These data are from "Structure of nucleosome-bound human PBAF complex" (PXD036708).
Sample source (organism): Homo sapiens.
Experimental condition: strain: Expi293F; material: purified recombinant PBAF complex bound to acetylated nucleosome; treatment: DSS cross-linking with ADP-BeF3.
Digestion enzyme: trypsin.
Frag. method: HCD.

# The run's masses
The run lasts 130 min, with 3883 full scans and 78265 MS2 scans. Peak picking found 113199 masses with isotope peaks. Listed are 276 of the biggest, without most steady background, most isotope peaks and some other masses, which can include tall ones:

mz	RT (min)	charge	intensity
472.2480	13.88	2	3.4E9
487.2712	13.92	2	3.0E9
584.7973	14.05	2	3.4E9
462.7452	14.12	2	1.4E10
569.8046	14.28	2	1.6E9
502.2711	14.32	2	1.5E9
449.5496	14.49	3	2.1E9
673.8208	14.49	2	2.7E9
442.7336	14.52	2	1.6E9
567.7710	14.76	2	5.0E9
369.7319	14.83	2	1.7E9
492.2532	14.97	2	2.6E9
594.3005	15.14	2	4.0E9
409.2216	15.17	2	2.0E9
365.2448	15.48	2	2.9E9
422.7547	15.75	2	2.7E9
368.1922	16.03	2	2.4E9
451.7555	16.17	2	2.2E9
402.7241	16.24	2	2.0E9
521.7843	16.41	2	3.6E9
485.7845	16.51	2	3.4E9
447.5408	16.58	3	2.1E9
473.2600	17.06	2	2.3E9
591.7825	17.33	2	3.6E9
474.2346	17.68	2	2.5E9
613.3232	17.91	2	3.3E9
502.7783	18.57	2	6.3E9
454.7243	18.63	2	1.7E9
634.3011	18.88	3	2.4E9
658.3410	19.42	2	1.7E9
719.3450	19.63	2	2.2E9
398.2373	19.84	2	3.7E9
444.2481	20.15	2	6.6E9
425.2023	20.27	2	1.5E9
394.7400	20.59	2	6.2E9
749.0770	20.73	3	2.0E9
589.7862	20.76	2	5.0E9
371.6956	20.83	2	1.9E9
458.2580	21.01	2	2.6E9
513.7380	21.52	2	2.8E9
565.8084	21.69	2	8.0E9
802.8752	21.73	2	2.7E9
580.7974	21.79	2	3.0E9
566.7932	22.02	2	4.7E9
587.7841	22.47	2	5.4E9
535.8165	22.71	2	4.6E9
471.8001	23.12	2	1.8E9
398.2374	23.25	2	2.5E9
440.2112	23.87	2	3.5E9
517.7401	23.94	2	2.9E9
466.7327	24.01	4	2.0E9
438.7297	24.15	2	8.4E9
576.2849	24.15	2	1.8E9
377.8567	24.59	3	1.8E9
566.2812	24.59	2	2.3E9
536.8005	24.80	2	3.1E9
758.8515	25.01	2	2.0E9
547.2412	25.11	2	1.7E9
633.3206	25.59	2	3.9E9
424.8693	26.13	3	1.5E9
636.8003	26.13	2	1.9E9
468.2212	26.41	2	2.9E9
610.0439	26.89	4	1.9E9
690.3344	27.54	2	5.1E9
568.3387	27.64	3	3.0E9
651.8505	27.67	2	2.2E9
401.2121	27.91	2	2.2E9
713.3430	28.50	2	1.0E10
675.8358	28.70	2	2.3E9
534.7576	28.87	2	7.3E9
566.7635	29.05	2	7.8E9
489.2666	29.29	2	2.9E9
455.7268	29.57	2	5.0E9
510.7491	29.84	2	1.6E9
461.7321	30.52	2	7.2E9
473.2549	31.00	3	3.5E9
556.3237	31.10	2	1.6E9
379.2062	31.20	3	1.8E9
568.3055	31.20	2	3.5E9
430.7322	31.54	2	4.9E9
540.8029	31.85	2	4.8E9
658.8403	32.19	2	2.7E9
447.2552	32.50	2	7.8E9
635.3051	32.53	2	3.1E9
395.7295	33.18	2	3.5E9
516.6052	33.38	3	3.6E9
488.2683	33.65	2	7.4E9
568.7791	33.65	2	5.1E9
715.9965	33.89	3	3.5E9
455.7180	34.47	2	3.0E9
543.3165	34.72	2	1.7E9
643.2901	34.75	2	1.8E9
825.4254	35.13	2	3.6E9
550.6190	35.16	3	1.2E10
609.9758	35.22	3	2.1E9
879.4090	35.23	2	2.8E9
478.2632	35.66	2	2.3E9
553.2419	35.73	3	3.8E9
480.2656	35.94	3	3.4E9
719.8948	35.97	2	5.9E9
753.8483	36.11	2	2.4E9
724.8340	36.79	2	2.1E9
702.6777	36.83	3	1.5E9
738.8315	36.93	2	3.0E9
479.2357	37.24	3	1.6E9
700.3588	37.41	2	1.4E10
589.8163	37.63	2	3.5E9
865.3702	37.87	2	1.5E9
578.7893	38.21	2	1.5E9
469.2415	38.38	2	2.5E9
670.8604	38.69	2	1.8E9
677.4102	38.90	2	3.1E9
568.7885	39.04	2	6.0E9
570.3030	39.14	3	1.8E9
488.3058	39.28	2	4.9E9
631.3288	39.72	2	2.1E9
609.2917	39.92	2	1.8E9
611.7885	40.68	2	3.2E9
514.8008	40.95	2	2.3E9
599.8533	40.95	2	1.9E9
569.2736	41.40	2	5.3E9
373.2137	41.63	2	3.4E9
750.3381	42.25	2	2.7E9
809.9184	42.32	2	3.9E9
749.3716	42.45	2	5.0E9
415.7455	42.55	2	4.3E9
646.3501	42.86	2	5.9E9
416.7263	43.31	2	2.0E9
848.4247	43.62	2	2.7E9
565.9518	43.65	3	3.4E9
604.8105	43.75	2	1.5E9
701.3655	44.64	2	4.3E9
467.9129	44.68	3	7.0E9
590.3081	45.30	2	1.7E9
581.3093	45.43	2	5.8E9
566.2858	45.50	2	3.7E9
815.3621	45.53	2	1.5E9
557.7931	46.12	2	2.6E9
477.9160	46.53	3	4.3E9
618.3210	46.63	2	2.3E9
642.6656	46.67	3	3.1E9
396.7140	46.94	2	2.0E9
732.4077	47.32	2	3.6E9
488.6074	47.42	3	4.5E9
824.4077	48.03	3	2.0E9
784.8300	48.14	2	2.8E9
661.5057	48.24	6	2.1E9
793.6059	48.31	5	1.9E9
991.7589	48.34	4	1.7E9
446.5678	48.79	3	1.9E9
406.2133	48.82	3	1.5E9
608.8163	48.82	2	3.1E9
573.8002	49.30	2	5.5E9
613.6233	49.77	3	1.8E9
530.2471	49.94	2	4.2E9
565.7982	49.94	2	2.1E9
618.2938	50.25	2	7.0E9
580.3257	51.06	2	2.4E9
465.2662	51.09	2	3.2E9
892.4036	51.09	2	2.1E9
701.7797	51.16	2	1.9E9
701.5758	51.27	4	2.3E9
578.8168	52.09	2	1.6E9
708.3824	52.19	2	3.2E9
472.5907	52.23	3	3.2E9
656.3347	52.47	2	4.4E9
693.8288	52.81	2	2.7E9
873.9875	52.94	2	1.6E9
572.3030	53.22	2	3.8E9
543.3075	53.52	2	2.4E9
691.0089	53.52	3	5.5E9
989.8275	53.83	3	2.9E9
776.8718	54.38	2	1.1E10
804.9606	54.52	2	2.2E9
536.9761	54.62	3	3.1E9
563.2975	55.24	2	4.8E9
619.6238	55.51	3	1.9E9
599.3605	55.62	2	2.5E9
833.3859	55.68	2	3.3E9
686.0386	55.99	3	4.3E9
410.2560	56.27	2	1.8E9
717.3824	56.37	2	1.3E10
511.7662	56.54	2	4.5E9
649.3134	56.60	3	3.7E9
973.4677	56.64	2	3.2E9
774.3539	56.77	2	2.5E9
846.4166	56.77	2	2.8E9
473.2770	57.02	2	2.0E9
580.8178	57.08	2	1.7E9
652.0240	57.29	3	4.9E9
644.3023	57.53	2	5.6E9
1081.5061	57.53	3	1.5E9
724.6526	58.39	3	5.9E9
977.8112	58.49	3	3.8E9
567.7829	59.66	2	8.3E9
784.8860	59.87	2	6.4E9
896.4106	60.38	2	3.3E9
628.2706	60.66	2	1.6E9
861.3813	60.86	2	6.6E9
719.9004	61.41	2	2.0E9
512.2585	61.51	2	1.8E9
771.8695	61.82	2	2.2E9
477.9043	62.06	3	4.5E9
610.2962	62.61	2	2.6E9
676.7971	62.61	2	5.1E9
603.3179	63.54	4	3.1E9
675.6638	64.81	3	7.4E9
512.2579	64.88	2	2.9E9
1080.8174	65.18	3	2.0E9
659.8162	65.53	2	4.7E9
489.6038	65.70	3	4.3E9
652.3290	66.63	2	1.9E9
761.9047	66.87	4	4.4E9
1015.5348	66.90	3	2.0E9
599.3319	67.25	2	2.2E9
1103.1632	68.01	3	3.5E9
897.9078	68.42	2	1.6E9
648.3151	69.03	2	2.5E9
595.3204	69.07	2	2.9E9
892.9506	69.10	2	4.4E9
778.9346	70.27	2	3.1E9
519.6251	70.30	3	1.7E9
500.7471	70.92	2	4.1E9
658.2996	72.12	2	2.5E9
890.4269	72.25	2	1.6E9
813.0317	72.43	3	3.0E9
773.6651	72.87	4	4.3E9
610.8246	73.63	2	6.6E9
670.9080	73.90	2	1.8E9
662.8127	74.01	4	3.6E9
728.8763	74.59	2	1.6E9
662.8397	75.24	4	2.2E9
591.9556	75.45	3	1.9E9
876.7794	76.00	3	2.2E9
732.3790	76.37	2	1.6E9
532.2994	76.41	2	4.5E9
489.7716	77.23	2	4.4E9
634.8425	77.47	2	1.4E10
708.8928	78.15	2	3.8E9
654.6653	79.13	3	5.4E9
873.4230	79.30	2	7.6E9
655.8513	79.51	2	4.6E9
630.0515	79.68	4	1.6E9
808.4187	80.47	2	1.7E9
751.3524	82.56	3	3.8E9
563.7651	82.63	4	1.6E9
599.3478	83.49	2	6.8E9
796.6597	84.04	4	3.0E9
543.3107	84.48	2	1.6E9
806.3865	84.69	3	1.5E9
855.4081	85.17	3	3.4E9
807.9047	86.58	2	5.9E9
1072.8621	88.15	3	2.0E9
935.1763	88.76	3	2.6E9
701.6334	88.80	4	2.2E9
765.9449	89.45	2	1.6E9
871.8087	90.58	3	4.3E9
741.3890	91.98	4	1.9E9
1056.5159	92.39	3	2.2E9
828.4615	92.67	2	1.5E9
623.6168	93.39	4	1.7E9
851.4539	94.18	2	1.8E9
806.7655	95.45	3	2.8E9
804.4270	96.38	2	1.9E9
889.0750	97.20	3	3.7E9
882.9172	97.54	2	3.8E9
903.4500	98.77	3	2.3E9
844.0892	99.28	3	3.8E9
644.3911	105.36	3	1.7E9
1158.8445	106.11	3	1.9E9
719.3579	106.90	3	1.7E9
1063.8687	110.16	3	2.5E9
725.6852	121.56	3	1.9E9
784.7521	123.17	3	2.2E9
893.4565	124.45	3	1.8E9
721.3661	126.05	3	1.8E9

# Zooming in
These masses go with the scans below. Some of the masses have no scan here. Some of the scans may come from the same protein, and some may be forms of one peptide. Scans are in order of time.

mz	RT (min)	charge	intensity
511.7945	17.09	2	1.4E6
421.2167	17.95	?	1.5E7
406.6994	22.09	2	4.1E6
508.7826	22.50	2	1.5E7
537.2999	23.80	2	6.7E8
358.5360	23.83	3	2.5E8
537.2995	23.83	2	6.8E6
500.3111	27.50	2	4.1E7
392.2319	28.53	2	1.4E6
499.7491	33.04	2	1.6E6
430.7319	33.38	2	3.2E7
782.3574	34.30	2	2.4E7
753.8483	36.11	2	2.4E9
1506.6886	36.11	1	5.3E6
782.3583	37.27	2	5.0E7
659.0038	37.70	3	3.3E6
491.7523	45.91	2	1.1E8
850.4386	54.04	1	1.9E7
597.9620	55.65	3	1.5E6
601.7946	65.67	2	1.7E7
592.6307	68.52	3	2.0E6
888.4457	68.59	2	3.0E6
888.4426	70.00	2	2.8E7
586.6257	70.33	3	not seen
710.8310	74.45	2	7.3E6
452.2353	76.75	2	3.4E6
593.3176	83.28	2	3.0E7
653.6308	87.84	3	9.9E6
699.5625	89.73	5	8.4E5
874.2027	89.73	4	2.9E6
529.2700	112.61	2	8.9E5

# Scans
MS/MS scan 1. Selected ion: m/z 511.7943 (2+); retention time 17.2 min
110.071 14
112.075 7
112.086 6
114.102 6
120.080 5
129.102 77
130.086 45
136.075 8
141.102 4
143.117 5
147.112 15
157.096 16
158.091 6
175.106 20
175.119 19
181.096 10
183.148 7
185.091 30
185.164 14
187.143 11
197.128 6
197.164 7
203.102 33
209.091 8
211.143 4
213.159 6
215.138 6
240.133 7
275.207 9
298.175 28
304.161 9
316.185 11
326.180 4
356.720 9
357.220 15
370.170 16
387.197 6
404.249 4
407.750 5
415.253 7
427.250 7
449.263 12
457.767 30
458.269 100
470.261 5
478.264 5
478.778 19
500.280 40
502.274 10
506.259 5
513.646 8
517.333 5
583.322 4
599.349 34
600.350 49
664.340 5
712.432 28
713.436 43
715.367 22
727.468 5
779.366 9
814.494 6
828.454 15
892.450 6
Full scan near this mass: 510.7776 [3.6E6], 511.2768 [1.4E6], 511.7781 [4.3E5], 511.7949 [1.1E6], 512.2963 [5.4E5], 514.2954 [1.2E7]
Leading candidate: [Glu->pyro-Glu]-EPSPLLEKK
Posterior probability: 0.35
Could also be: n/a
From: Protein polybromo-1 (PBRM1, Q86U86), if the peptide is right
Annotation: y1-H2O at 129.102 | y1-NH3 at 130.086 | y1 at 147.112 | a2 at 181.096 | b2 at 209.091 | y2 at 275.207 | y3 at 404.249 | y7 2+ at 407.750 | a5 at 478.264 | b5 at 506.259 | y4 at 517.333 | y6 at 727.468 | y7 at 814.494

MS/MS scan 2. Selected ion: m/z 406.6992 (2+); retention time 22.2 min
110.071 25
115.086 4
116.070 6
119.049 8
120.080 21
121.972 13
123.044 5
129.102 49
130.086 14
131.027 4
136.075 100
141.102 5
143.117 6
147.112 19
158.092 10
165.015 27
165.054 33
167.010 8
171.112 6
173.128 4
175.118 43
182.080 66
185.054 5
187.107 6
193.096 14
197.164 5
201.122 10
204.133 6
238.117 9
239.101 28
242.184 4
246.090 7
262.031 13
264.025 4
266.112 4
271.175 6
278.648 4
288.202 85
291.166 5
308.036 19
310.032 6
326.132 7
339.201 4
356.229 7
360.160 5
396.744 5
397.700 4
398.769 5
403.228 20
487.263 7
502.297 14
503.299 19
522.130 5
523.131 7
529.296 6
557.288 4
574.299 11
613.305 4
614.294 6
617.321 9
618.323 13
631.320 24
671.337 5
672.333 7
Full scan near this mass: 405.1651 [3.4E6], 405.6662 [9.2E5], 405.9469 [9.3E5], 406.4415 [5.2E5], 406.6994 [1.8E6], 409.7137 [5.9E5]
Leading candidate: KINMSGY
Posterior probability: 0.95
Could also be: n/a
From: Protein polybromo-1 (PBRM1, Q86U86)
Annotation: immonium Y at 136.075 | y1 at 182.080 | y2 at 239.101 | b2 at 242.184 | b5-H2O 2+ at 278.648 | y3 at 326.132 | b3-NH3 at 339.201 | b3 at 356.229 | precursor-H2O 2+ at 397.700 | b4 at 487.263 | b5 at 574.299 | b6-H2O at 613.305 | b6-NH3 at 614.294 | b6 at 631.320

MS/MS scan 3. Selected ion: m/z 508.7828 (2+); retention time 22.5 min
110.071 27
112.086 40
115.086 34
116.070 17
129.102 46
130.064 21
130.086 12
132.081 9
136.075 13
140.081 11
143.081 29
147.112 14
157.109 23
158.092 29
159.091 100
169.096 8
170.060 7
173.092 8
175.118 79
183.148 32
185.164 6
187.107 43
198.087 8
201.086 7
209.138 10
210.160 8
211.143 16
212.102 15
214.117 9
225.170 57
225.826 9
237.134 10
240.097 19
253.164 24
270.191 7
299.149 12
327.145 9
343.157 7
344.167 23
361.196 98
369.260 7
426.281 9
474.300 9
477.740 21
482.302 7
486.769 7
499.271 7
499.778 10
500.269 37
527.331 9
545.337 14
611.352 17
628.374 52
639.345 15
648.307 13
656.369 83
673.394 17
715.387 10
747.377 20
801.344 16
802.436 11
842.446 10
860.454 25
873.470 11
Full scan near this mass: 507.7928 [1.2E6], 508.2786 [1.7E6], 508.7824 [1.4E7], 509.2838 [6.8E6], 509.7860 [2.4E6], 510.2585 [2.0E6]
Leading candidate: RLVGTEWR
Posterior probability: 0.99
Could also be: n/a
From: Protein polybromo-1 (PBRM1, Q86U86)
Annotation: immonium R-NH3 at 112.086 | y1-H2O at 157.109 | y1-NH3 at 158.092 | immonium W at 159.091 | y1 at 175.118 | b2-NH3 at 253.164 | b2 at 270.191 | y2-NH3 at 344.167 | y2 at 361.196 | b3 at 369.260 | b4 at 426.281 | precursor-H2O 2+ at 499.778 | precursor-NH3 2+ at 500.269 | b5 at 527.331 | a6 at 628.374 | b6-NH3 at 639.345 | y5 at 648.307 | b6 at 656.369 | y6 at 747.377 | b7 at 842.446 | y7 at 860.454

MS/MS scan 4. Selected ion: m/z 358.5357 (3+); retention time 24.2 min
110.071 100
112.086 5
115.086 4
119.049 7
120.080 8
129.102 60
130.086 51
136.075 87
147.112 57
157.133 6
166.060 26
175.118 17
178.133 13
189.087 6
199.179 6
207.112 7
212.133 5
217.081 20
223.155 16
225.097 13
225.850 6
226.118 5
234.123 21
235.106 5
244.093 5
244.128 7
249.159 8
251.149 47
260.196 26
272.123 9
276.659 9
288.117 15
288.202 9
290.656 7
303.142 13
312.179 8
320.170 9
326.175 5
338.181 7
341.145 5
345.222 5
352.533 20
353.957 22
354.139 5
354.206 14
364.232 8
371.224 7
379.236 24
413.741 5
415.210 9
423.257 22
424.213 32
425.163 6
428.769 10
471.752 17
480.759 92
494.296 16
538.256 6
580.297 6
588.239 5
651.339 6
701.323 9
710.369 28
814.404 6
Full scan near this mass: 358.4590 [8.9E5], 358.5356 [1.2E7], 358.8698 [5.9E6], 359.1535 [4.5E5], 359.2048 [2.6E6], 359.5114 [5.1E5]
Leading candidate: LLHSEAYLK
Posterior probability: 0.99
Could also be: n/a
From: Protein polybromo-1 (PBRM1, Q86U86)
Annotation: immonium H at 110.071 | y1-H2O at 129.102 | y1-NH3 at 130.086 | immonium Y at 136.075 | y1 at 147.112 | SE-CO internal at 189.087 | a2 at 199.179 | AY-CO internal at 207.112 | y3 2+ at 212.133 | SE internal at 217.081 | LH-CO internal at 223.155 | HS internal at 225.097 | AY internal at 235.106 | LH internal at 251.149 | y2 at 260.196 | SEA internal at 288.117 | b5 2+ at 290.656 | LHS-H2O internal at 320.170 | b6 2+ at 326.175 | LHS internal at 338.181 | precursor-H2O 3+ at 352.533 | HSE internal at 354.139 | b3 at 364.232 | y7-H2O 2+ at 415.210 | y3 at 423.257 | y7 2+ at 424.213 | y8-H2O 2+ at 471.752 | y8 2+ at 480.759 | y4 at 494.296 | b6 at 651.339 | y6 at 710.369 | b7 at 814.404

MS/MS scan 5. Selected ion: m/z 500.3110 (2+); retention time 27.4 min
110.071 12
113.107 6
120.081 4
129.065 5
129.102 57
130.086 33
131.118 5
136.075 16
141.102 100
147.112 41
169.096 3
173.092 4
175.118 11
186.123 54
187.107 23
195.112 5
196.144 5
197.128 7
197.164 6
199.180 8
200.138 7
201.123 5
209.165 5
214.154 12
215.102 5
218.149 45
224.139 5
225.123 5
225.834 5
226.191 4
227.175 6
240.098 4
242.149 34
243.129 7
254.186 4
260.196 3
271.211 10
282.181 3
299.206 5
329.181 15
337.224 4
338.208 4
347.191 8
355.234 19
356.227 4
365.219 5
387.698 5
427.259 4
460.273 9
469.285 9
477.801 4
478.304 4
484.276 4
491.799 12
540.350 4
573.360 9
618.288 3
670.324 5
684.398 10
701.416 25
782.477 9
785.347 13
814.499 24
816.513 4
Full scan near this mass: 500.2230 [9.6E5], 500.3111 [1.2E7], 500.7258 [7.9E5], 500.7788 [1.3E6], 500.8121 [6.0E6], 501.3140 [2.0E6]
Leading candidate: [Carbamidomethyl]-KIQLLEAK
Posterior probability: 0.50
Could also be: K[Carbamidomethyl]IQLLEAK (0.40)
The site of the modification is ambiguous.
From: Protein polybromo-1 (PBRM1, Q86U86)
Annotation (top candidate): y1-H2O at 129.102 | y1-NH3 at 130.086 | y1 at 147.112 | b1 at 186.123 | LL-CO internal at 199.180 | y2-H2O at 200.138 | y2-NH3 at 201.123 | IQ-CO internal at 214.154 | y2 at 218.149 | LL internal at 227.175 | IQ internal at 242.149 | a2 at 271.211 | b2-NH3 at 282.181 | b2 at 299.206 | y3-H2O at 329.181 | y3 at 347.191 | IQL internal at 355.234 | y4 at 460.273 | QLLE internal at 484.276 | precursor-NH3 2+ at 491.799 | b4 at 540.350 | y5 at 573.360 | y6 at 701.416 | b6 at 782.477 | y7 at 814.499

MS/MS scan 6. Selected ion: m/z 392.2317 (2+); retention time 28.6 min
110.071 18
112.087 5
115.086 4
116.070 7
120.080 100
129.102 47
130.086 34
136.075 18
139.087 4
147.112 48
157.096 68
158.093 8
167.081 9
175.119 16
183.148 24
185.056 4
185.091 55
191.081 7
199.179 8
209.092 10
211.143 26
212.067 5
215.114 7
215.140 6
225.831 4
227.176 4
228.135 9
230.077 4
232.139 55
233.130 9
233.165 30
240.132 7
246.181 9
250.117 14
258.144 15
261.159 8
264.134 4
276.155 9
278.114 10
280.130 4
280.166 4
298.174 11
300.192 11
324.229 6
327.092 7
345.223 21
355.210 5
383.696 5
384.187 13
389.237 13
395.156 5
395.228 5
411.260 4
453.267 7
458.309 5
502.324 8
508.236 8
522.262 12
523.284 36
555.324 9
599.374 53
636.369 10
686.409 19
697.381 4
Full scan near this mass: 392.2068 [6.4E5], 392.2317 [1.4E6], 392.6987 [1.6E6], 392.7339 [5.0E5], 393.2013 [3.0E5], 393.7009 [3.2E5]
Leading candidate: PSPLLEK
Posterior probability: 0.99
Could also be: n/a
From: Protein polybromo-1 (PBRM1, Q86U86)
Annotation: y1-H2O at 129.102 | y1-NH3 at 130.086 | y1 at 147.112 | a2 at 157.096 | b2-H2O at 167.081 | b2 at 185.091 | y2-H2O at 258.144 | b3-H2O at 264.134 | y2 at 276.155 | SPL-H2O internal at 280.166 | SPL internal at 298.174 | y5 2+ at 300.192 | PLL internal at 324.229 | y3 at 389.237 | b4 at 395.228 | SPLL internal at 411.260 | PLLE internal at 453.267 | y4 at 502.324 | y5 at 599.374 | y6 at 686.409

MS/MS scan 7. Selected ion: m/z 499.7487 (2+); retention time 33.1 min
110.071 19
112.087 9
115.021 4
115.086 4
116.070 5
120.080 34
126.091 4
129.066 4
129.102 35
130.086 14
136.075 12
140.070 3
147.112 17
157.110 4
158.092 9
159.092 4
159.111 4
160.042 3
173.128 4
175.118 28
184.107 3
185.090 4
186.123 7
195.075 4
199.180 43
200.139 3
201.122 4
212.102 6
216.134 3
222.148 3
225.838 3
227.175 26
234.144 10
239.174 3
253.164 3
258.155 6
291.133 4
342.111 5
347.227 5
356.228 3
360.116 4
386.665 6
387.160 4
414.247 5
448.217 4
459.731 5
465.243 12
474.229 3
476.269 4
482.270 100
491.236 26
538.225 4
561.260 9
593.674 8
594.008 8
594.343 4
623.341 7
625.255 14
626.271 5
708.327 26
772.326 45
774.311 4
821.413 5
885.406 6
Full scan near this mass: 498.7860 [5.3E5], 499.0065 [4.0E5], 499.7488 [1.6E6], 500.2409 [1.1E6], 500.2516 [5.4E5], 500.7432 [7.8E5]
Leading candidate: ILFSSEM[Oxidation]R
Posterior probability: 0.99
Could also be: n/a
From: Protein polybromo-1 (PBRM1, Q86U86)
Annotation: immonium R-NH3 at 112.087 | immonium F at 120.080 | y1-NH3 at 158.092 | y1 at 175.118 | a2 at 199.180 | b2 at 227.175 | y2-CH4SO at 258.155 | b3-H2O at 356.228 | y6 2+ at 386.665 | y4-CH4SO at 474.229 | precursor-NH3 2+ at 491.236 | y4 at 538.225 | y5-CH4SO at 561.260 | y5 at 625.255 | y6-CH4SO at 708.327 | y6 at 772.326 | y7-CH4SO at 821.413 | y7 at 885.406

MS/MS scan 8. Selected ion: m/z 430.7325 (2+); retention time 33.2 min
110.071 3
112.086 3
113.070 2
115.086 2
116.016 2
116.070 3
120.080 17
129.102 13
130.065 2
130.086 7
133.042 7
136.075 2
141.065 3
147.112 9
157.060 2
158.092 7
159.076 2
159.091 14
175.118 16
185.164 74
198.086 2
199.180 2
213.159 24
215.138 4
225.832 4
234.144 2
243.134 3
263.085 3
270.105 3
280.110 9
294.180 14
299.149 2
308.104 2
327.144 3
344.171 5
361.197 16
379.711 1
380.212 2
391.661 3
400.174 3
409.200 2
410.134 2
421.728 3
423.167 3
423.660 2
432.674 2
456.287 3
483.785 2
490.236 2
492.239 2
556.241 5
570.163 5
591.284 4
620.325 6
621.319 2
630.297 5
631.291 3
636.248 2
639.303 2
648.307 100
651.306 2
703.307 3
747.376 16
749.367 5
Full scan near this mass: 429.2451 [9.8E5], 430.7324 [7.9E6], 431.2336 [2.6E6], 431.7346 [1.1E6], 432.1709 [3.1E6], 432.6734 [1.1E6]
Against scan 3, the neutral mass is about 156.10 Da lighter. Recurring here: that scan's y1, y2, y5 and y6. Moved by the same mass: scan 3's b3 to 213.159 (b2 here).
Leading candidate: LVGTEWR
Posterior probability: 0.99
Could also be: n/a
From: Protein polybromo-1 (PBRM1, Q86U86)
Annotation: immonium R-NH3 at 112.086 | GT-H2O internal at 141.065 | y1-NH3 at 158.092 | GT internal at 159.076 | immonium W at 159.091 | y1 at 175.118 | a2 at 185.164 | b2 at 213.159 | y2-NH3 at 344.171 | y2 at 361.197 | precursor-H2O 2+ at 421.728 | y3 at 490.236 | y4 at 591.284 | y5-H2O at 630.297 | y5 at 648.307 | y6 at 747.376

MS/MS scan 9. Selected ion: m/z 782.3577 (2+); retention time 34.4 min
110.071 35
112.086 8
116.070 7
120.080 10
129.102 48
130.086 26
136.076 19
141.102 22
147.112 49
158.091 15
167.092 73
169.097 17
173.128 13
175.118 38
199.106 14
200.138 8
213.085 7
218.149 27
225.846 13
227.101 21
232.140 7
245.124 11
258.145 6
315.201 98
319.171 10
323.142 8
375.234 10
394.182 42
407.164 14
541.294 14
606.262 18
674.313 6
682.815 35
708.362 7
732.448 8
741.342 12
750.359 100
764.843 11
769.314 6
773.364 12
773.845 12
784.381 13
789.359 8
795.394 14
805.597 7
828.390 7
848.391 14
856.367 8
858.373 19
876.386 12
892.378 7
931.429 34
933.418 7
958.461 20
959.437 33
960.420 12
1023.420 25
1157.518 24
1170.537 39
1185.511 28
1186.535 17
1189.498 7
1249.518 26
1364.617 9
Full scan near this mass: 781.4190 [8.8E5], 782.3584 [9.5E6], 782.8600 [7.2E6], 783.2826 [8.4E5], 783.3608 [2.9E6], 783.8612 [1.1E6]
Leading candidate: AQH[Carbamidomethyl]PDYSFGELSR
Posterior probability: 0.90
Could also be: n/a
From: Protein polybromo-1 (PBRM1, Q86U86)
Annotation: immonium H at 110.071 | immonium R-NH3 at 112.086 | immonium F at 120.080 | immonium Y at 136.076 | y1-NH3 at 158.091 | y1 at 175.118 | y2-NH3 at 245.124 | y3 at 375.234 | b3 at 394.182 | H[Carbamidomethyl]PD internal at 407.164 | b5 at 606.262 | y11 2+ at 682.815 | y6 at 708.362 | b6 at 769.314 | precursor-H2O 2+ at 773.364 | precursor-NH3 2+ at 773.845 | y7 at 795.394 | b7 at 856.367 | y8 at 958.461 | y10 at 1170.537 | b10 at 1189.498 | y11 at 1364.617

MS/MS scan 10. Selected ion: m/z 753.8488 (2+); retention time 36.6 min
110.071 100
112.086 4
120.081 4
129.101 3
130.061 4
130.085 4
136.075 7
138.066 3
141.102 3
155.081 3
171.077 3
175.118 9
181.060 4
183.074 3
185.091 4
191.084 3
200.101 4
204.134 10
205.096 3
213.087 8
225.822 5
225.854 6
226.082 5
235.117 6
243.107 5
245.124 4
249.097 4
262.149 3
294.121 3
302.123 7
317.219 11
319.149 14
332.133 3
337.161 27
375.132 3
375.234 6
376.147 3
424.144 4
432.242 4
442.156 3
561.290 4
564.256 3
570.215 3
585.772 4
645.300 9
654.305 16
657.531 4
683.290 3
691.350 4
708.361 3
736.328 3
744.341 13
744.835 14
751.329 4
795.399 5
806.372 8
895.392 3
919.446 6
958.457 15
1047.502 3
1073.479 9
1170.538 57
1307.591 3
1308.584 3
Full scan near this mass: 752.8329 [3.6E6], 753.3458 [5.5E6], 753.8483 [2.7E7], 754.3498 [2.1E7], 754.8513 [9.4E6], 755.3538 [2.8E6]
Against scan 9, the neutral mass is about 57.02 Da lighter. Recurring here: scan 9's y1, y3, y6, y7, y8 and y10. Moved by the same mass, divided by the ion's charge: that scan's b3 to 337.161, y11 to 1307.591, y11 2+ to 654.305.
Leading candidate: AQHPDYSFGELSR
Posterior probability: 0.99
Could also be: n/a
From: Protein polybromo-1 (PBRM1, Q86U86)
Annotation: immonium H at 110.071 | immonium R-NH3 at 112.086 | immonium F at 120.081 | immonium Y at 136.075 | y1 at 175.118 | b2-NH3 at 183.074 | PD-CO internal at 185.091 | b2 at 200.101 | FG internal at 205.096 | PD internal at 213.087 | HP internal at 235.117 | y2-NH3 at 245.124 | y2 at 262.149 | b3-H2O at 319.149 | b3 at 337.161 | y3 at 375.234 | PDY internal at 376.147 | y5 at 561.290 | y10 2+ at 585.772 | y11-H2O 2+ at 645.300 | y11 2+ at 654.305 | y6 at 708.361 | precursor-H2O 2+ at 744.835 | y7 at 795.399 | y8 at 958.457 | y9 at 1073.479 | y10 at 1170.538 | y11 at 1307.591 | y11 isotope at 1308.584

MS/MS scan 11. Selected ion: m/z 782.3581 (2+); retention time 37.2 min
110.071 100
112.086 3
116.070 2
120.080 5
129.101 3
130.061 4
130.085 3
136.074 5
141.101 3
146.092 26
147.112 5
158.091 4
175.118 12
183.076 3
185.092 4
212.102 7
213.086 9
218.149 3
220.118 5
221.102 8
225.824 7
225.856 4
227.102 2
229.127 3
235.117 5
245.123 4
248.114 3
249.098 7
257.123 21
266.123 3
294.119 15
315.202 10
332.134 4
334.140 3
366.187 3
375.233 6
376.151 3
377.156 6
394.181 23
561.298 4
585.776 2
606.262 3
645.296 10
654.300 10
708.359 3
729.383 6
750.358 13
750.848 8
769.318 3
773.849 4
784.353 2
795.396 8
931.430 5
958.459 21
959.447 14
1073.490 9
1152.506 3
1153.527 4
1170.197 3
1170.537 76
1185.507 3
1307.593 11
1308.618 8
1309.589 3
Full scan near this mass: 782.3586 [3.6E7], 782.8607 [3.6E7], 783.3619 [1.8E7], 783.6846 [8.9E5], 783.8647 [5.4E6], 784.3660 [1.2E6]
Same precursor as scan 9, but 3 min later. A modification may sit on another residue here, which would move the fragments between the two sites. Shared peaks include that scan's b5, b6, y1, y3, y6, y7, y8 and y10.
Leading candidate: [Carbamidomethyl]-AQHPDYSFGELSR
Posterior probability: 0.70
Could also be: n/a
From: Protein polybromo-1 (PBRM1, Q86U86), if the peptide is right
Annotation: immonium H at 110.071 | immonium R-NH3 at 112.086 | immonium F at 120.080 | immonium Y at 136.074 | y1-NH3 at 158.091 | y1 at 175.118 | PD-CO internal at 185.092 | PD internal at 213.086 | a2 at 229.127 | HP internal at 235.117 | y2-NH3 at 245.123 | b2 at 257.123 | QH internal at 266.123 | FGE internal at 334.140 | a3 at 366.187 | y3 at 375.233 | PDY internal at 376.151 | b3-NH3 at 377.156 | b3 at 394.181 | y5 at 561.298 | y10 2+ at 585.776 | b5 at 606.262 | y11-H2O 2+ at 645.296 | y11 2+ at 654.300 | y6 at 708.359 | b6 at 769.318 | precursor-NH3 2+ at 773.849 | y7 at 795.396 | y8 at 958.459 | y9 at 1073.490 | y10 at 1170.537 | y11 at 1307.593

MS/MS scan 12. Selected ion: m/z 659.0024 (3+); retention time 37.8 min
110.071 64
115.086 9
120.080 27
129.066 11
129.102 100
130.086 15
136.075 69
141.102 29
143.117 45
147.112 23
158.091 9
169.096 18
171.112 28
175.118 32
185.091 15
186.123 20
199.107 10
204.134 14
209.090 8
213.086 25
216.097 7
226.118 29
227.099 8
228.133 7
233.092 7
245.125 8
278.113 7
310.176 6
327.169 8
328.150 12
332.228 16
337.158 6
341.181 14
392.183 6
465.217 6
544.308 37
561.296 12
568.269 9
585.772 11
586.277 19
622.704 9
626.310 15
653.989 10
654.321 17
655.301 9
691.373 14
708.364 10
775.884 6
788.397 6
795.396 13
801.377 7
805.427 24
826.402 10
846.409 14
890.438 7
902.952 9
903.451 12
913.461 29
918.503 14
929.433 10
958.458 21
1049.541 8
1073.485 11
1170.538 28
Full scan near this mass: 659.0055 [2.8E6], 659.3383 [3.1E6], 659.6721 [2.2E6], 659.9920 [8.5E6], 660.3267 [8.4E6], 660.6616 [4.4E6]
Leading candidate: AVIK[Carbamidomethyl]AQHPDYSFGELSR
Posterior probability: 0.40
Could also be: AVIKAQH[Carbamidomethyl]PDYSFGELSR (0.30)
The site of the modification is ambiguous.
From: Protein polybromo-1 (PBRM1, Q86U86), if the peptide is right
Annotation (top candidate): immonium H at 110.071 | immonium F at 120.080 | immonium Y at 136.075 | a2 at 143.117 | y1-NH3 at 158.091 | b2 at 171.112 | y1 at 175.118 | y2-NH3 at 245.125 | AQH internal at 337.158 | y5 at 561.296 | y10 2+ at 585.772 | y6 at 708.364 | y7 at 795.396 | y14 2+ at 846.409 | y15 2+ at 902.952 | y15 2+ isotope at 903.451 | y8 at 958.458 | y9 at 1073.485 | y10 at 1170.538

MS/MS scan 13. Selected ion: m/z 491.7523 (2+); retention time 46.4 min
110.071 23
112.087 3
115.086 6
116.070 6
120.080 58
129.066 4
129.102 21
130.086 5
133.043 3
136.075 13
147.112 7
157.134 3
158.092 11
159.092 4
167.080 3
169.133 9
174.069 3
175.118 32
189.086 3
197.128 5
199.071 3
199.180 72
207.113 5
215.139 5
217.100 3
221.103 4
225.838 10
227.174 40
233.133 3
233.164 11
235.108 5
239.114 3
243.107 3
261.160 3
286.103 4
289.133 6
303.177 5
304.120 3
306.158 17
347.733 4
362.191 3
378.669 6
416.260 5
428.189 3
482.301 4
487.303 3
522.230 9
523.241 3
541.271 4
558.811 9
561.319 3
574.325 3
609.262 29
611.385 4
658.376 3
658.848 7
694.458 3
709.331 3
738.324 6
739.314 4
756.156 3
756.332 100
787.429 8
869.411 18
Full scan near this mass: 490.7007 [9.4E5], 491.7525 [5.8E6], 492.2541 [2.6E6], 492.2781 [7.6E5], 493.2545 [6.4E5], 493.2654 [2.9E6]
Against scan 7, the neutral mass is about 15.99 Da lighter. Recurring here: that scan's b2 and y1. Shifted by that mass, divided by the ion's charge: that scan's y4 to 522.230, y5 to 609.262, y6 to 756.332, y6 2+ to 378.669, y7 to 869.411.
Leading candidate: ILFSSEMR
Posterior probability: 0.99
Could also be: n/a
From: Protein polybromo-1 (PBRM1, Q86U86)
Annotation: immonium R-NH3 at 112.087 | immonium F at 120.080 | y1-NH3 at 158.092 | y1 at 175.118 | a2 at 199.180 | FS-CO internal at 207.113 | b2 at 227.174 | LF-CO internal at 233.164 | FS internal at 235.108 | LF internal at 261.160 | y2-NH3 at 289.133 | y2 at 306.158 | y6 2+ at 378.669 | y4 at 522.230 | y5 at 609.262 | y6-H2O at 738.324 | y6 at 756.332 | y7 at 869.411

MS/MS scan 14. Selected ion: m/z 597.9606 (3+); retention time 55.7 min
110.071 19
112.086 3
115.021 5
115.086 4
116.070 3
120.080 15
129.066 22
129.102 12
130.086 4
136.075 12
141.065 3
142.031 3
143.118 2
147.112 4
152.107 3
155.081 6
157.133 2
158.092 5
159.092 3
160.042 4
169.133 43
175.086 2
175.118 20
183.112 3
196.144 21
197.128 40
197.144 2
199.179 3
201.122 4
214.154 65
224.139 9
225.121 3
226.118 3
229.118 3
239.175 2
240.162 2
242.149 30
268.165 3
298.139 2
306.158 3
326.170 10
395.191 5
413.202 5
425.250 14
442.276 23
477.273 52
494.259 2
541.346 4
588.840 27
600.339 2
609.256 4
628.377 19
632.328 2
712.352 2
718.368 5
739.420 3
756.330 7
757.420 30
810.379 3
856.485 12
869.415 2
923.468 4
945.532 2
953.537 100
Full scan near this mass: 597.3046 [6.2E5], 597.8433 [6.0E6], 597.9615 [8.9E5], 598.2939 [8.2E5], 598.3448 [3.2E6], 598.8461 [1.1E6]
Compared with scan 13, this peptide measures about 809.37 Da heavier. Recurring here: that scan's y1, y2, y6 and y7.
Leading candidate: KINM[Oxidation]SGYILFSSEMR
Posterior probability: 0.90
Could also be: n/a
From: Protein polybromo-1 (PBRM1, Q86U86)
Annotation: immonium R-NH3 at 112.086 | immonium F at 120.080 | immonium Y at 136.075 | y1-NH3 at 158.092 | y1 at 175.118 | y2 at 306.158 | y6 at 756.330 | b7 at 810.379 | y7 at 869.415 | b8 at 923.468

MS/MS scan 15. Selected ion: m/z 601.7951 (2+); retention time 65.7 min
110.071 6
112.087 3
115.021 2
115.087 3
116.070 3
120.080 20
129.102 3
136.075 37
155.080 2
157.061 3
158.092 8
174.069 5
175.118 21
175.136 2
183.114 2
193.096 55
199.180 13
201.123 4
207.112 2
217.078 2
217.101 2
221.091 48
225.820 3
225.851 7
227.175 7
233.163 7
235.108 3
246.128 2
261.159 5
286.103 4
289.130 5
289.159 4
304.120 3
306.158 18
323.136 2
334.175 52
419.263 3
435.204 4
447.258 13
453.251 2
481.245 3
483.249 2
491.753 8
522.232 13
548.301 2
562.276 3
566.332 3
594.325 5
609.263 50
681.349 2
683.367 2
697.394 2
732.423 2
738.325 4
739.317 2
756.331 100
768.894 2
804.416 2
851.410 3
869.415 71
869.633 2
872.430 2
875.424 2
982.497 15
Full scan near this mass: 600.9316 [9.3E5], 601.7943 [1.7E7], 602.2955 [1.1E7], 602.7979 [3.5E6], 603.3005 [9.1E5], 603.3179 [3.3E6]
Against scan 13, the neutral mass is about 220.09 Da heavier. Shared peaks include scan 13's y1, y2, y4, y5, y6 and y7. Moved by the same mass: that scan's b2 to 447.258 (b4 here).
Leading candidate: GYILFSSEMR
Posterior probability: 0.99
Could also be: n/a
From: Protein polybromo-1 (PBRM1, Q86U86)
Annotation: immonium R-NH3 at 112.087 | immonium F at 120.080 | immonium Y at 136.075 | y1-NH3 at 158.092 | y1 at 175.118 | a2 at 193.096 | IL-CO internal at 199.180 | FS-CO internal at 207.112 | b2 at 221.091 | IL internal at 227.175 | LF-CO internal at 233.163 | FS internal at 235.108 | LF internal at 261.159 | y2-NH3 at 289.130 | y2 at 306.158 | b3 at 334.175 | a4 at 419.263 | y3 at 435.204 | b4 at 447.258 | y8 2+ at 491.753 | y4 at 522.232 | a5 at 566.332 | b5 at 594.325 | y5 at 609.263 | y6-H2O at 738.325 | y6 at 756.331 | y7-H2O at 851.410 | y7 at 869.415 | y8 at 982.497

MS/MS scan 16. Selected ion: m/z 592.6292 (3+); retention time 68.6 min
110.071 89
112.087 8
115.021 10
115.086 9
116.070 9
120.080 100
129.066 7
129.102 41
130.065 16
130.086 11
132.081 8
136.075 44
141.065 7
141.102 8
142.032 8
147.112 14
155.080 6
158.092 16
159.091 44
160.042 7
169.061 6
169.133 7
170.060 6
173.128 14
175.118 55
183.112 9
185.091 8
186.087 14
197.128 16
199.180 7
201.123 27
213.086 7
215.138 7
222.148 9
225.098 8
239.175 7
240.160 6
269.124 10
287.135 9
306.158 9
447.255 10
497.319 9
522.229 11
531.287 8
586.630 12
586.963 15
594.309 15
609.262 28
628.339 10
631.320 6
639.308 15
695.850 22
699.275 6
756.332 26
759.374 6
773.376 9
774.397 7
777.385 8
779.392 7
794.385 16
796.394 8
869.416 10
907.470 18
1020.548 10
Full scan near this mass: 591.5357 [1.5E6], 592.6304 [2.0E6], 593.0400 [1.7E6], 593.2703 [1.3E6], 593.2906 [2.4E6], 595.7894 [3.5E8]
Relative to scan 14, this peptide measures about 15.99 Da lighter. Recurring here: that scan's y1, y2, y6 and y7. Moved by the same mass: scan 14's b7 to 794.385, b8 to 907.470.
Leading candidate: KINMSGYILFSSEMR
Posterior probability: 0.99
Could also be: n/a
From: Protein polybromo-1 (PBRM1, Q86U86)
Annotation: immonium R-NH3 at 112.087 | immonium F at 120.080 | immonium Y at 136.075 | y1-NH3 at 158.092 | y1 at 175.118 | y2 at 306.158 | y4 at 522.229 | precursor-H2O 3+ at 586.630 | precursor-NH3 3+ at 586.963 | y5 at 609.262 | b6 at 631.320 | y6 at 756.332 | b7 at 794.385 | y7 at 869.416 | b8 at 907.470 | b9 at 1020.548

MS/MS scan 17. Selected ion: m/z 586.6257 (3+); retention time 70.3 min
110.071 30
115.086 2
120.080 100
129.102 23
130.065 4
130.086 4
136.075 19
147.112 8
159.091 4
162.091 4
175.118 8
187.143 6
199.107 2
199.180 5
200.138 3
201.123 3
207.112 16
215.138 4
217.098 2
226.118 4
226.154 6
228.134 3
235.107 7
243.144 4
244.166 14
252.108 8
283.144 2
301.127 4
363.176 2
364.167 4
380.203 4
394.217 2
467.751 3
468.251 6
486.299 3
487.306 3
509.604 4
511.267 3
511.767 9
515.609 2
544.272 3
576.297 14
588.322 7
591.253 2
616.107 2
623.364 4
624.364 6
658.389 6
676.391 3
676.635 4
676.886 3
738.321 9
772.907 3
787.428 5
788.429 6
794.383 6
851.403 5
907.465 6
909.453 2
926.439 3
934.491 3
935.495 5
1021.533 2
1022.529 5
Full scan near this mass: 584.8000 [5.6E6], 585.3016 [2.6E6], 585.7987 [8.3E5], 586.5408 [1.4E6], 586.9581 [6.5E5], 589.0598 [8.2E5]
Leading candidate: KINMSGYILFS[Dehydrated]SEMR
Posterior probability: 0.15
Could also be: KINMSGYILFSS[Dehydrated]EMR (0.15); KINMSGYILFSSE[Dehydrated]MR (0.10)
The site of the modification is ambiguous.
From: Protein polybromo-1 (PBRM1, Q86U86), if the peptide is right
Annotation (top candidate): immonium F at 120.080 | immonium Y at 136.075 | y1 at 175.118 | y5 at 591.253 | y6 at 738.321 | b7 at 794.383 | y7 at 851.403 | b8 at 907.465

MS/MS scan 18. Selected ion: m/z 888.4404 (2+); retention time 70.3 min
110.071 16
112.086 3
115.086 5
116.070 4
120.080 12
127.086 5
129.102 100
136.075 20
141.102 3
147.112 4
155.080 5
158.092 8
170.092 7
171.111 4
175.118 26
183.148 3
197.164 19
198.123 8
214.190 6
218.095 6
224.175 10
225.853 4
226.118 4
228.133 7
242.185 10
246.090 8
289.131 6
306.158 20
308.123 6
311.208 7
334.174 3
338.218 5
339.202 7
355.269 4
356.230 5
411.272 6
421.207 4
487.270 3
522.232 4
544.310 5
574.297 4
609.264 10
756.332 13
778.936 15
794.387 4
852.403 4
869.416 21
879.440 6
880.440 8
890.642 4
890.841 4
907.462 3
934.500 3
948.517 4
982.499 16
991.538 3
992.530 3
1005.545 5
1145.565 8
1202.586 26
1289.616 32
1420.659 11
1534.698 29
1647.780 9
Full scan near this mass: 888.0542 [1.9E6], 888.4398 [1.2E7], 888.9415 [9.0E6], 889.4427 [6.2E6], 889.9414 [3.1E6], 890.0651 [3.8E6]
The same neutral mass as scan 16, at another charge, but 2 min later. Shared peaks include that scan's b7, b8, y1, y2, y4, y5, y6 and y7.
Leading candidate: KINMSGYILFSSEMR
Posterior probability: 0.99
Could also be: n/a
From: Protein polybromo-1 (PBRM1, Q86U86)
Annotation: immonium R-NH3 at 112.086 | immonium F at 120.080 | immonium Y at 136.075 | y1-NH3 at 158.092 | y1 at 175.118 | a2 at 214.190 | NM-CO internal at 218.095 | b2-H2O at 224.175 | IN internal at 228.133 | b2 at 242.185 | NM internal at 246.090 | y2-NH3 at 289.131 | y2 at 306.158 | SGY internal at 308.123 | GYI internal at 334.174 | b3-H2O at 338.218 | b3-NH3 at 339.202 | b3 at 356.230 | SGYI internal at 421.207 | b4 at 487.270 | y4 at 522.232 | b5 at 574.297 | y5 at 609.264 | y6 at 756.332 | b7 at 794.387 | y7 at 869.416 | precursor-H2O 2+ at 879.440 | b8 at 907.462 | y8 at 982.499 | y9 at 1145.565 | y10 at 1202.586 | y11 at 1289.616 | y12 at 1420.659 | y13 at 1534.698 | y14 at 1647.780

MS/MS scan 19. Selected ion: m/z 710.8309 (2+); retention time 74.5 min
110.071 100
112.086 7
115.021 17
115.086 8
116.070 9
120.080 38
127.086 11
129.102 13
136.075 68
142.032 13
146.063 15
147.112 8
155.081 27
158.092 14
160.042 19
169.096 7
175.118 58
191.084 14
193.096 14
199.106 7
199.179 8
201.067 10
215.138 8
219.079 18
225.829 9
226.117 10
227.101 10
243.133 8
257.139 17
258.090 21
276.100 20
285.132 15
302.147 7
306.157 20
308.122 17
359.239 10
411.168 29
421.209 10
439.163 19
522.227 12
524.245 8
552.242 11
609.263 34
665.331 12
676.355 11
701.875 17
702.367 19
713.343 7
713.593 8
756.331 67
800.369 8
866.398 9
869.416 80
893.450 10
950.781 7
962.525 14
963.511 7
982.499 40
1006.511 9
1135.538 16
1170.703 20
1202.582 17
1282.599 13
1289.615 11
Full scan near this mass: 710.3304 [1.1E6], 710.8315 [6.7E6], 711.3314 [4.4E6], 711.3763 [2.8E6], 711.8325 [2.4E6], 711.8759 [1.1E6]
Against scan 15, the neutral mass is about 218.07 Da heavier. Shared peaks include scan 15's y1, y2, y4, y5, y6, y7 and y8. Shifted by that mass: scan 15's b2 to 439.163 (b4 here), b3 to 552.242 (b5 here), b4 to 665.331 (b6 here).
Leading candidate: MSGYILFSSEMR
Posterior probability: 0.99
Could also be: n/a
From: Protein polybromo-1 (PBRM1, Q86U86)
Annotation: immonium R-NH3 at 112.086 | immonium F at 120.080 | immonium Y at 136.075 | y1-NH3 at 158.092 | y1 at 175.118 | a2 at 191.084 | b2-H2O at 201.067 | b2 at 219.079 | b3-H2O at 258.090 | b3 at 276.100 | y2 at 306.157 | SGY internal at 308.122 | a4 at 411.168 | SGYI internal at 421.209 | b4 at 439.163 | y4 at 522.227 | b5 at 552.242 | y5 at 609.263 | b6 at 665.331 | y6 at 756.331 | y7 at 869.416 | y8 at 982.499 | y10 at 1202.582 | y11 at 1289.615

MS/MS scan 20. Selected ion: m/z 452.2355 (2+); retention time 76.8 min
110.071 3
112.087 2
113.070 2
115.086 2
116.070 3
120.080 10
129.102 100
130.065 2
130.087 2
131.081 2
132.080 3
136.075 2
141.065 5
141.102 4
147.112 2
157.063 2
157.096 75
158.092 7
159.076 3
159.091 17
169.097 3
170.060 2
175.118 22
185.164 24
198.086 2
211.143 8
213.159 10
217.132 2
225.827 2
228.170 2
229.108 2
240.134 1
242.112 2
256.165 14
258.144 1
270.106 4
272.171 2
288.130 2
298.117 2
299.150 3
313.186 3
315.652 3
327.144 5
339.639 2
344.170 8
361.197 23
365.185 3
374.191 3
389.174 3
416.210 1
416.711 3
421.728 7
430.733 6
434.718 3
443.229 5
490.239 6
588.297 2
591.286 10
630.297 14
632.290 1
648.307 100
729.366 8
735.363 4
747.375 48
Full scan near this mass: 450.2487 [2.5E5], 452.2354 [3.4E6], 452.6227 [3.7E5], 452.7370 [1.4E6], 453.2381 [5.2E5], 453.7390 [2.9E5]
Against scan 8, this peptide measures about 43.01 Da heavier. Recurring here: scan 8's y1, y2, y3, y4, y5 and y6. Moved by the same mass: that scan's b2 to 256.165.
Leading candidate: [Carbamyl]-LVGTEWR
Posterior probability: 0.85
Could also be: n/a
From: Protein polybromo-1 (PBRM1, Q86U86)
Annotation: immonium R-NH3 at 112.087 | a1 at 129.102 | GT-CO internal at 131.081 | GT-H2O internal at 141.065 | b1 at 157.096 | y1-NH3 at 158.092 | GT internal at 159.076 | immonium W at 159.091 | y1 at 175.118 | a2 at 228.170 | VGT-H2O internal at 240.134 | b2 at 256.165 | VGT internal at 258.144 | b3 at 313.186 | y5-H2O 2+ at 315.652 | y2-NH3 at 344.170 | y2 at 361.197 | y6-H2O 2+ at 365.185 | y6 2+ at 374.191 | precursor-H2O 2+ at 443.229 | y3 at 490.239 | y4 at 591.286 | y5-H2O at 630.297 | y5 at 648.307 | y6 at 747.375

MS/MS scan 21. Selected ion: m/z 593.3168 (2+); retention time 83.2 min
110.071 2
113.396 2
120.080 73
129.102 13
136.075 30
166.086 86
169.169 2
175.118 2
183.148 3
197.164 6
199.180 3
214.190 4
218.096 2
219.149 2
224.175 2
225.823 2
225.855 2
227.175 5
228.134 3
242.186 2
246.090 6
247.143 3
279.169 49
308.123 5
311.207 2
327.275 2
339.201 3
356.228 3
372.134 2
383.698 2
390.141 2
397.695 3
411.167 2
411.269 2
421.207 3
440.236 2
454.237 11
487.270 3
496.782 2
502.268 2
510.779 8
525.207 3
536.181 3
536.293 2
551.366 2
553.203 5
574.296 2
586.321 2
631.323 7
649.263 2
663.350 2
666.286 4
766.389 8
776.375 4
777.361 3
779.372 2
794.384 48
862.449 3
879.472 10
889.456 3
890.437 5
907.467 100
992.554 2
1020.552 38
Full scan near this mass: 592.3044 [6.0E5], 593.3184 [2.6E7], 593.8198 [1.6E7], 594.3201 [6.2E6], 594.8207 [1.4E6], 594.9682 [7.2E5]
Relative to scan 2, this peptide measures about 373.24 Da heavier. The peaks in common include that scan's b2, b3, b4, b5 and b6.
Leading candidate: KINMSGYILF
Posterior probability: 0.99
Could also be: n/a
From: Protein polybromo-1 (PBRM1, Q86U86)
Annotation: immonium F at 120.080 | immonium Y at 136.075 | y1 at 166.086 | IL-CO internal at 199.180 | a2 at 214.190 | NM-CO internal at 218.096 | b2-H2O at 224.175 | IL internal at 227.175 | IN internal at 228.134 | b2 at 242.186 | NM internal at 246.090 | y2 at 279.169 | SGY internal at 308.123 | b3-NH3 at 339.201 | b3 at 356.228 | NMSG internal at 390.141 | b7 2+ at 397.695 | SGYI internal at 421.207 | b8 2+ at 454.237 | b4 at 487.270 | b9-NH3 2+ at 502.268 | b9 2+ at 510.779 | b5 at 574.296 | b6 at 631.323 | a7 at 766.389 | b7-H2O at 776.375 | b7-NH3 at 777.361 | b7 at 794.384 | a8 at 879.472 | b8-H2O at 889.456 | b8-NH3 at 890.437 | b8 at 907.467 | a9 at 992.554 | b9 at 1020.552

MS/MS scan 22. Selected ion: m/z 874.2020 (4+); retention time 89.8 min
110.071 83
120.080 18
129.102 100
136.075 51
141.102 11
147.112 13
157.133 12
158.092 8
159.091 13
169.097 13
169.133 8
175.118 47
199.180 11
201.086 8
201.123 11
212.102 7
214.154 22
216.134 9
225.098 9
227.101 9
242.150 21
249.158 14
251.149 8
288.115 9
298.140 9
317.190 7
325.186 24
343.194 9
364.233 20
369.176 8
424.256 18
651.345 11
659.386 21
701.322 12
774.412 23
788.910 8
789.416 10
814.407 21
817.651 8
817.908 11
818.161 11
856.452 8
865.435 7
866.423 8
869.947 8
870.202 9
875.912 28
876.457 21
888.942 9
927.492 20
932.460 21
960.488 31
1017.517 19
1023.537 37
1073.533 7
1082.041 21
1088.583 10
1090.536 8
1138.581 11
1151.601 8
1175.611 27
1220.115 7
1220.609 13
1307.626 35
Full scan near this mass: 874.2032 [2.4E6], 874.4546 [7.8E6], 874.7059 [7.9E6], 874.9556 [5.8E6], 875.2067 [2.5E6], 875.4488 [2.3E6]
Compared with scan 4, the neutral mass is about 2420.19 Da heavier. Shared peaks include that scan's b3, b6 and b7.
Leading candidate: LLHSEAYLKYIEGLSAESNSISKWDQTLAAR
Posterior probability: 0.99
Could also be: n/a
From: Protein polybromo-1 (PBRM1, Q86U86)
Annotation: immonium H at 110.071 | immonium Y at 136.075 | y1-NH3 at 158.092 | immonium W at 159.091 | y1 at 175.118 | a2 at 199.180 | EA internal at 201.086 | LS internal at 201.123 | SK internal at 216.134 | HS internal at 225.098 | LH internal at 251.149 | y3 at 317.190 | b3 at 364.233 | b6 at 651.345 | y6 at 659.386 | y7 at 774.412 | y14 2+ at 788.910 | y14 2+ isotope at 789.416 | b7 at 814.407 | y23 3+ at 856.452 | precursor-NH3 4+ at 869.947 | precursor-NH3 4+ isotope at 870.202 | y16 2+ at 888.942 | b8 at 927.492 | y17 2+ at 932.460 | y8 at 960.488 | y19 2+ at 1017.517 | y20-NH3 2+ at 1073.533 | y20 2+ at 1082.041 | y9 at 1088.583 | y21 2+ at 1138.581 | b21-NH3 2+ at 1151.601 | y10 at 1175.611 | y22 2+ at 1220.115 | y22 2+ isotope at 1220.609

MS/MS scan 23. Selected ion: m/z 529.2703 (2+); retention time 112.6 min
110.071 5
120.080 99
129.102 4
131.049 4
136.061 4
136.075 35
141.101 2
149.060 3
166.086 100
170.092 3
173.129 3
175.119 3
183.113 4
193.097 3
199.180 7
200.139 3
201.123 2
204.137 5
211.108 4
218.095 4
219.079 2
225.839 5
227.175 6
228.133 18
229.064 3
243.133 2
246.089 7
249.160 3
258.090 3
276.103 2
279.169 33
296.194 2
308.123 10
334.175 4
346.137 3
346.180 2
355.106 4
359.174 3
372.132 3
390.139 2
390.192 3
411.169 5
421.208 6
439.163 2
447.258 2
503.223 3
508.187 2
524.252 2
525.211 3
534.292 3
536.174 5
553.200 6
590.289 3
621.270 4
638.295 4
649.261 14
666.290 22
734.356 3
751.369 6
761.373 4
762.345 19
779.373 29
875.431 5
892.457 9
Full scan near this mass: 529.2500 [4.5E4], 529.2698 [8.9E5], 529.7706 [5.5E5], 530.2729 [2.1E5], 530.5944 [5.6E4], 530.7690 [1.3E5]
Compared with scan 21, this peptide measures about 128.09 Da lighter. Shared peaks include that scan's y1 and y2. Moved by the same mass: that scan's b3 to 228.133 (b2 here), b4 to 359.174 (b3 here), b6 to 503.223 (b5 here), b7 to 666.290 (b6 here), b8 to 779.373 (b7 here).
Leading candidate: INMSGYILF
Posterior probability: 0.99
Could also be: n/a
From: Protein polybromo-1 (PBRM1, Q86U86)
Annotation: immonium F at 120.080 | immonium Y at 136.075 | y1 at 166.086 | IL-CO internal at 199.180 | a2 at 200.139 | b2-NH3 at 211.108 | NM-CO internal at 218.095 | MS internal at 219.079 | IL internal at 227.175 | b2 at 228.133 | NM internal at 246.089 | MSG-H2O internal at 258.090 | MSG internal at 276.103 | y2 at 279.169 | SGY internal at 308.123 | GYI internal at 334.175 | b3 at 359.174 | SGYI internal at 421.208 | MSGY internal at 439.163 | GYIL internal at 447.258 | b5 at 503.223 | a6 at 638.295 | b6-NH3 at 649.261 | b6 at 666.290 | b7-NH3 at 762.345 | b7 at 779.373 | b8-NH3 at 875.431 | b8 at 892.457

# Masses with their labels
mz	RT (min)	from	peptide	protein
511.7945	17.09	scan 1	[Glu->pyro-Glu]-EPSPLLEKK (only a guess)	PBRM1, if the peptide is right
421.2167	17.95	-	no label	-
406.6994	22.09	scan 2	KINMSGY	PBRM1
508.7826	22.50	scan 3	RLVGTEWR	PBRM1
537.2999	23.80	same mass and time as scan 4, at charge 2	LLHSEAYLK	PBRM1
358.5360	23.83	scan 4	LLHSEAYLK	PBRM1
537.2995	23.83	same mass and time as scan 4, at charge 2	LLHSEAYLK	PBRM1
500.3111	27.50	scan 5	[Carbamidomethyl]-KIQLLEAK (site uncertain)	PBRM1
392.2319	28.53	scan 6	PSPLLEK	PBRM1
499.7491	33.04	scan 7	ILFSSEM[Oxidation]R	PBRM1
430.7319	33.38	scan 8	LVGTEWR	PBRM1
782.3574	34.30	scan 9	AQH[Carbamidomethyl]PDYSFGELSR	PBRM1
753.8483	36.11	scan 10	AQHPDYSFGELSR	PBRM1
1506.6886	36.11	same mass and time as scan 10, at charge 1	AQHPDYSFGELSR	PBRM1
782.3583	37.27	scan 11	[Carbamidomethyl]-AQHPDYSFGELSR (uncertain)	PBRM1, if the peptide is right
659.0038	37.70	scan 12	AVIK[Carbamidomethyl]AQHPDYSFGELSR (only a guess)	PBRM1, if the peptide is right
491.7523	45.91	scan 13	ILFSSEMR	PBRM1
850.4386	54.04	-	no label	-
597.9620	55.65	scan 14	KINM[Oxidation]SGYILFSSEMR	PBRM1
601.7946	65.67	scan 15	GYILFSSEMR	PBRM1
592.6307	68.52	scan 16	KINMSGYILFSSEMR	PBRM1
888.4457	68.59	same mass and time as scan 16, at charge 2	KINMSGYILFSSEMR	PBRM1
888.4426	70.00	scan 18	KINMSGYILFSSEMR	PBRM1
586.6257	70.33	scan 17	KINMSGYILFS[Dehydrated]SEMR (only a guess)	PBRM1, if the peptide is right
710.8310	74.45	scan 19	MSGYILFSSEMR	PBRM1
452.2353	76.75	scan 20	[Carbamyl]-LVGTEWR	PBRM1
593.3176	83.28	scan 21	KINMSGYILF	PBRM1
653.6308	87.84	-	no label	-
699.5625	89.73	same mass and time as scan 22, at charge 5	LLHSEAYLKYIEGLSAESNSISKWDQTLAAR	PBRM1
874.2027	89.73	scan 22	LLHSEAYLKYIEGLSAESNSISKWDQTLAAR	PBRM1
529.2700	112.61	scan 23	INMSGYILF	PBRM1

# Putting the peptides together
- Scans 2, 3, 4, 5, 6, 7, 8, 9, 10, 13, 14, 15, 16, 18, 19, 20, 21, 22 and 23: 14 peptides of Protein polybromo-1 (PBRM1, Q86U86). These scans cover residues 1301-1315, 1380-1394, 1399-1418 and 1604-1634 of its 1689 residues. Scans 1, 11, 12 and 17 may belong here too.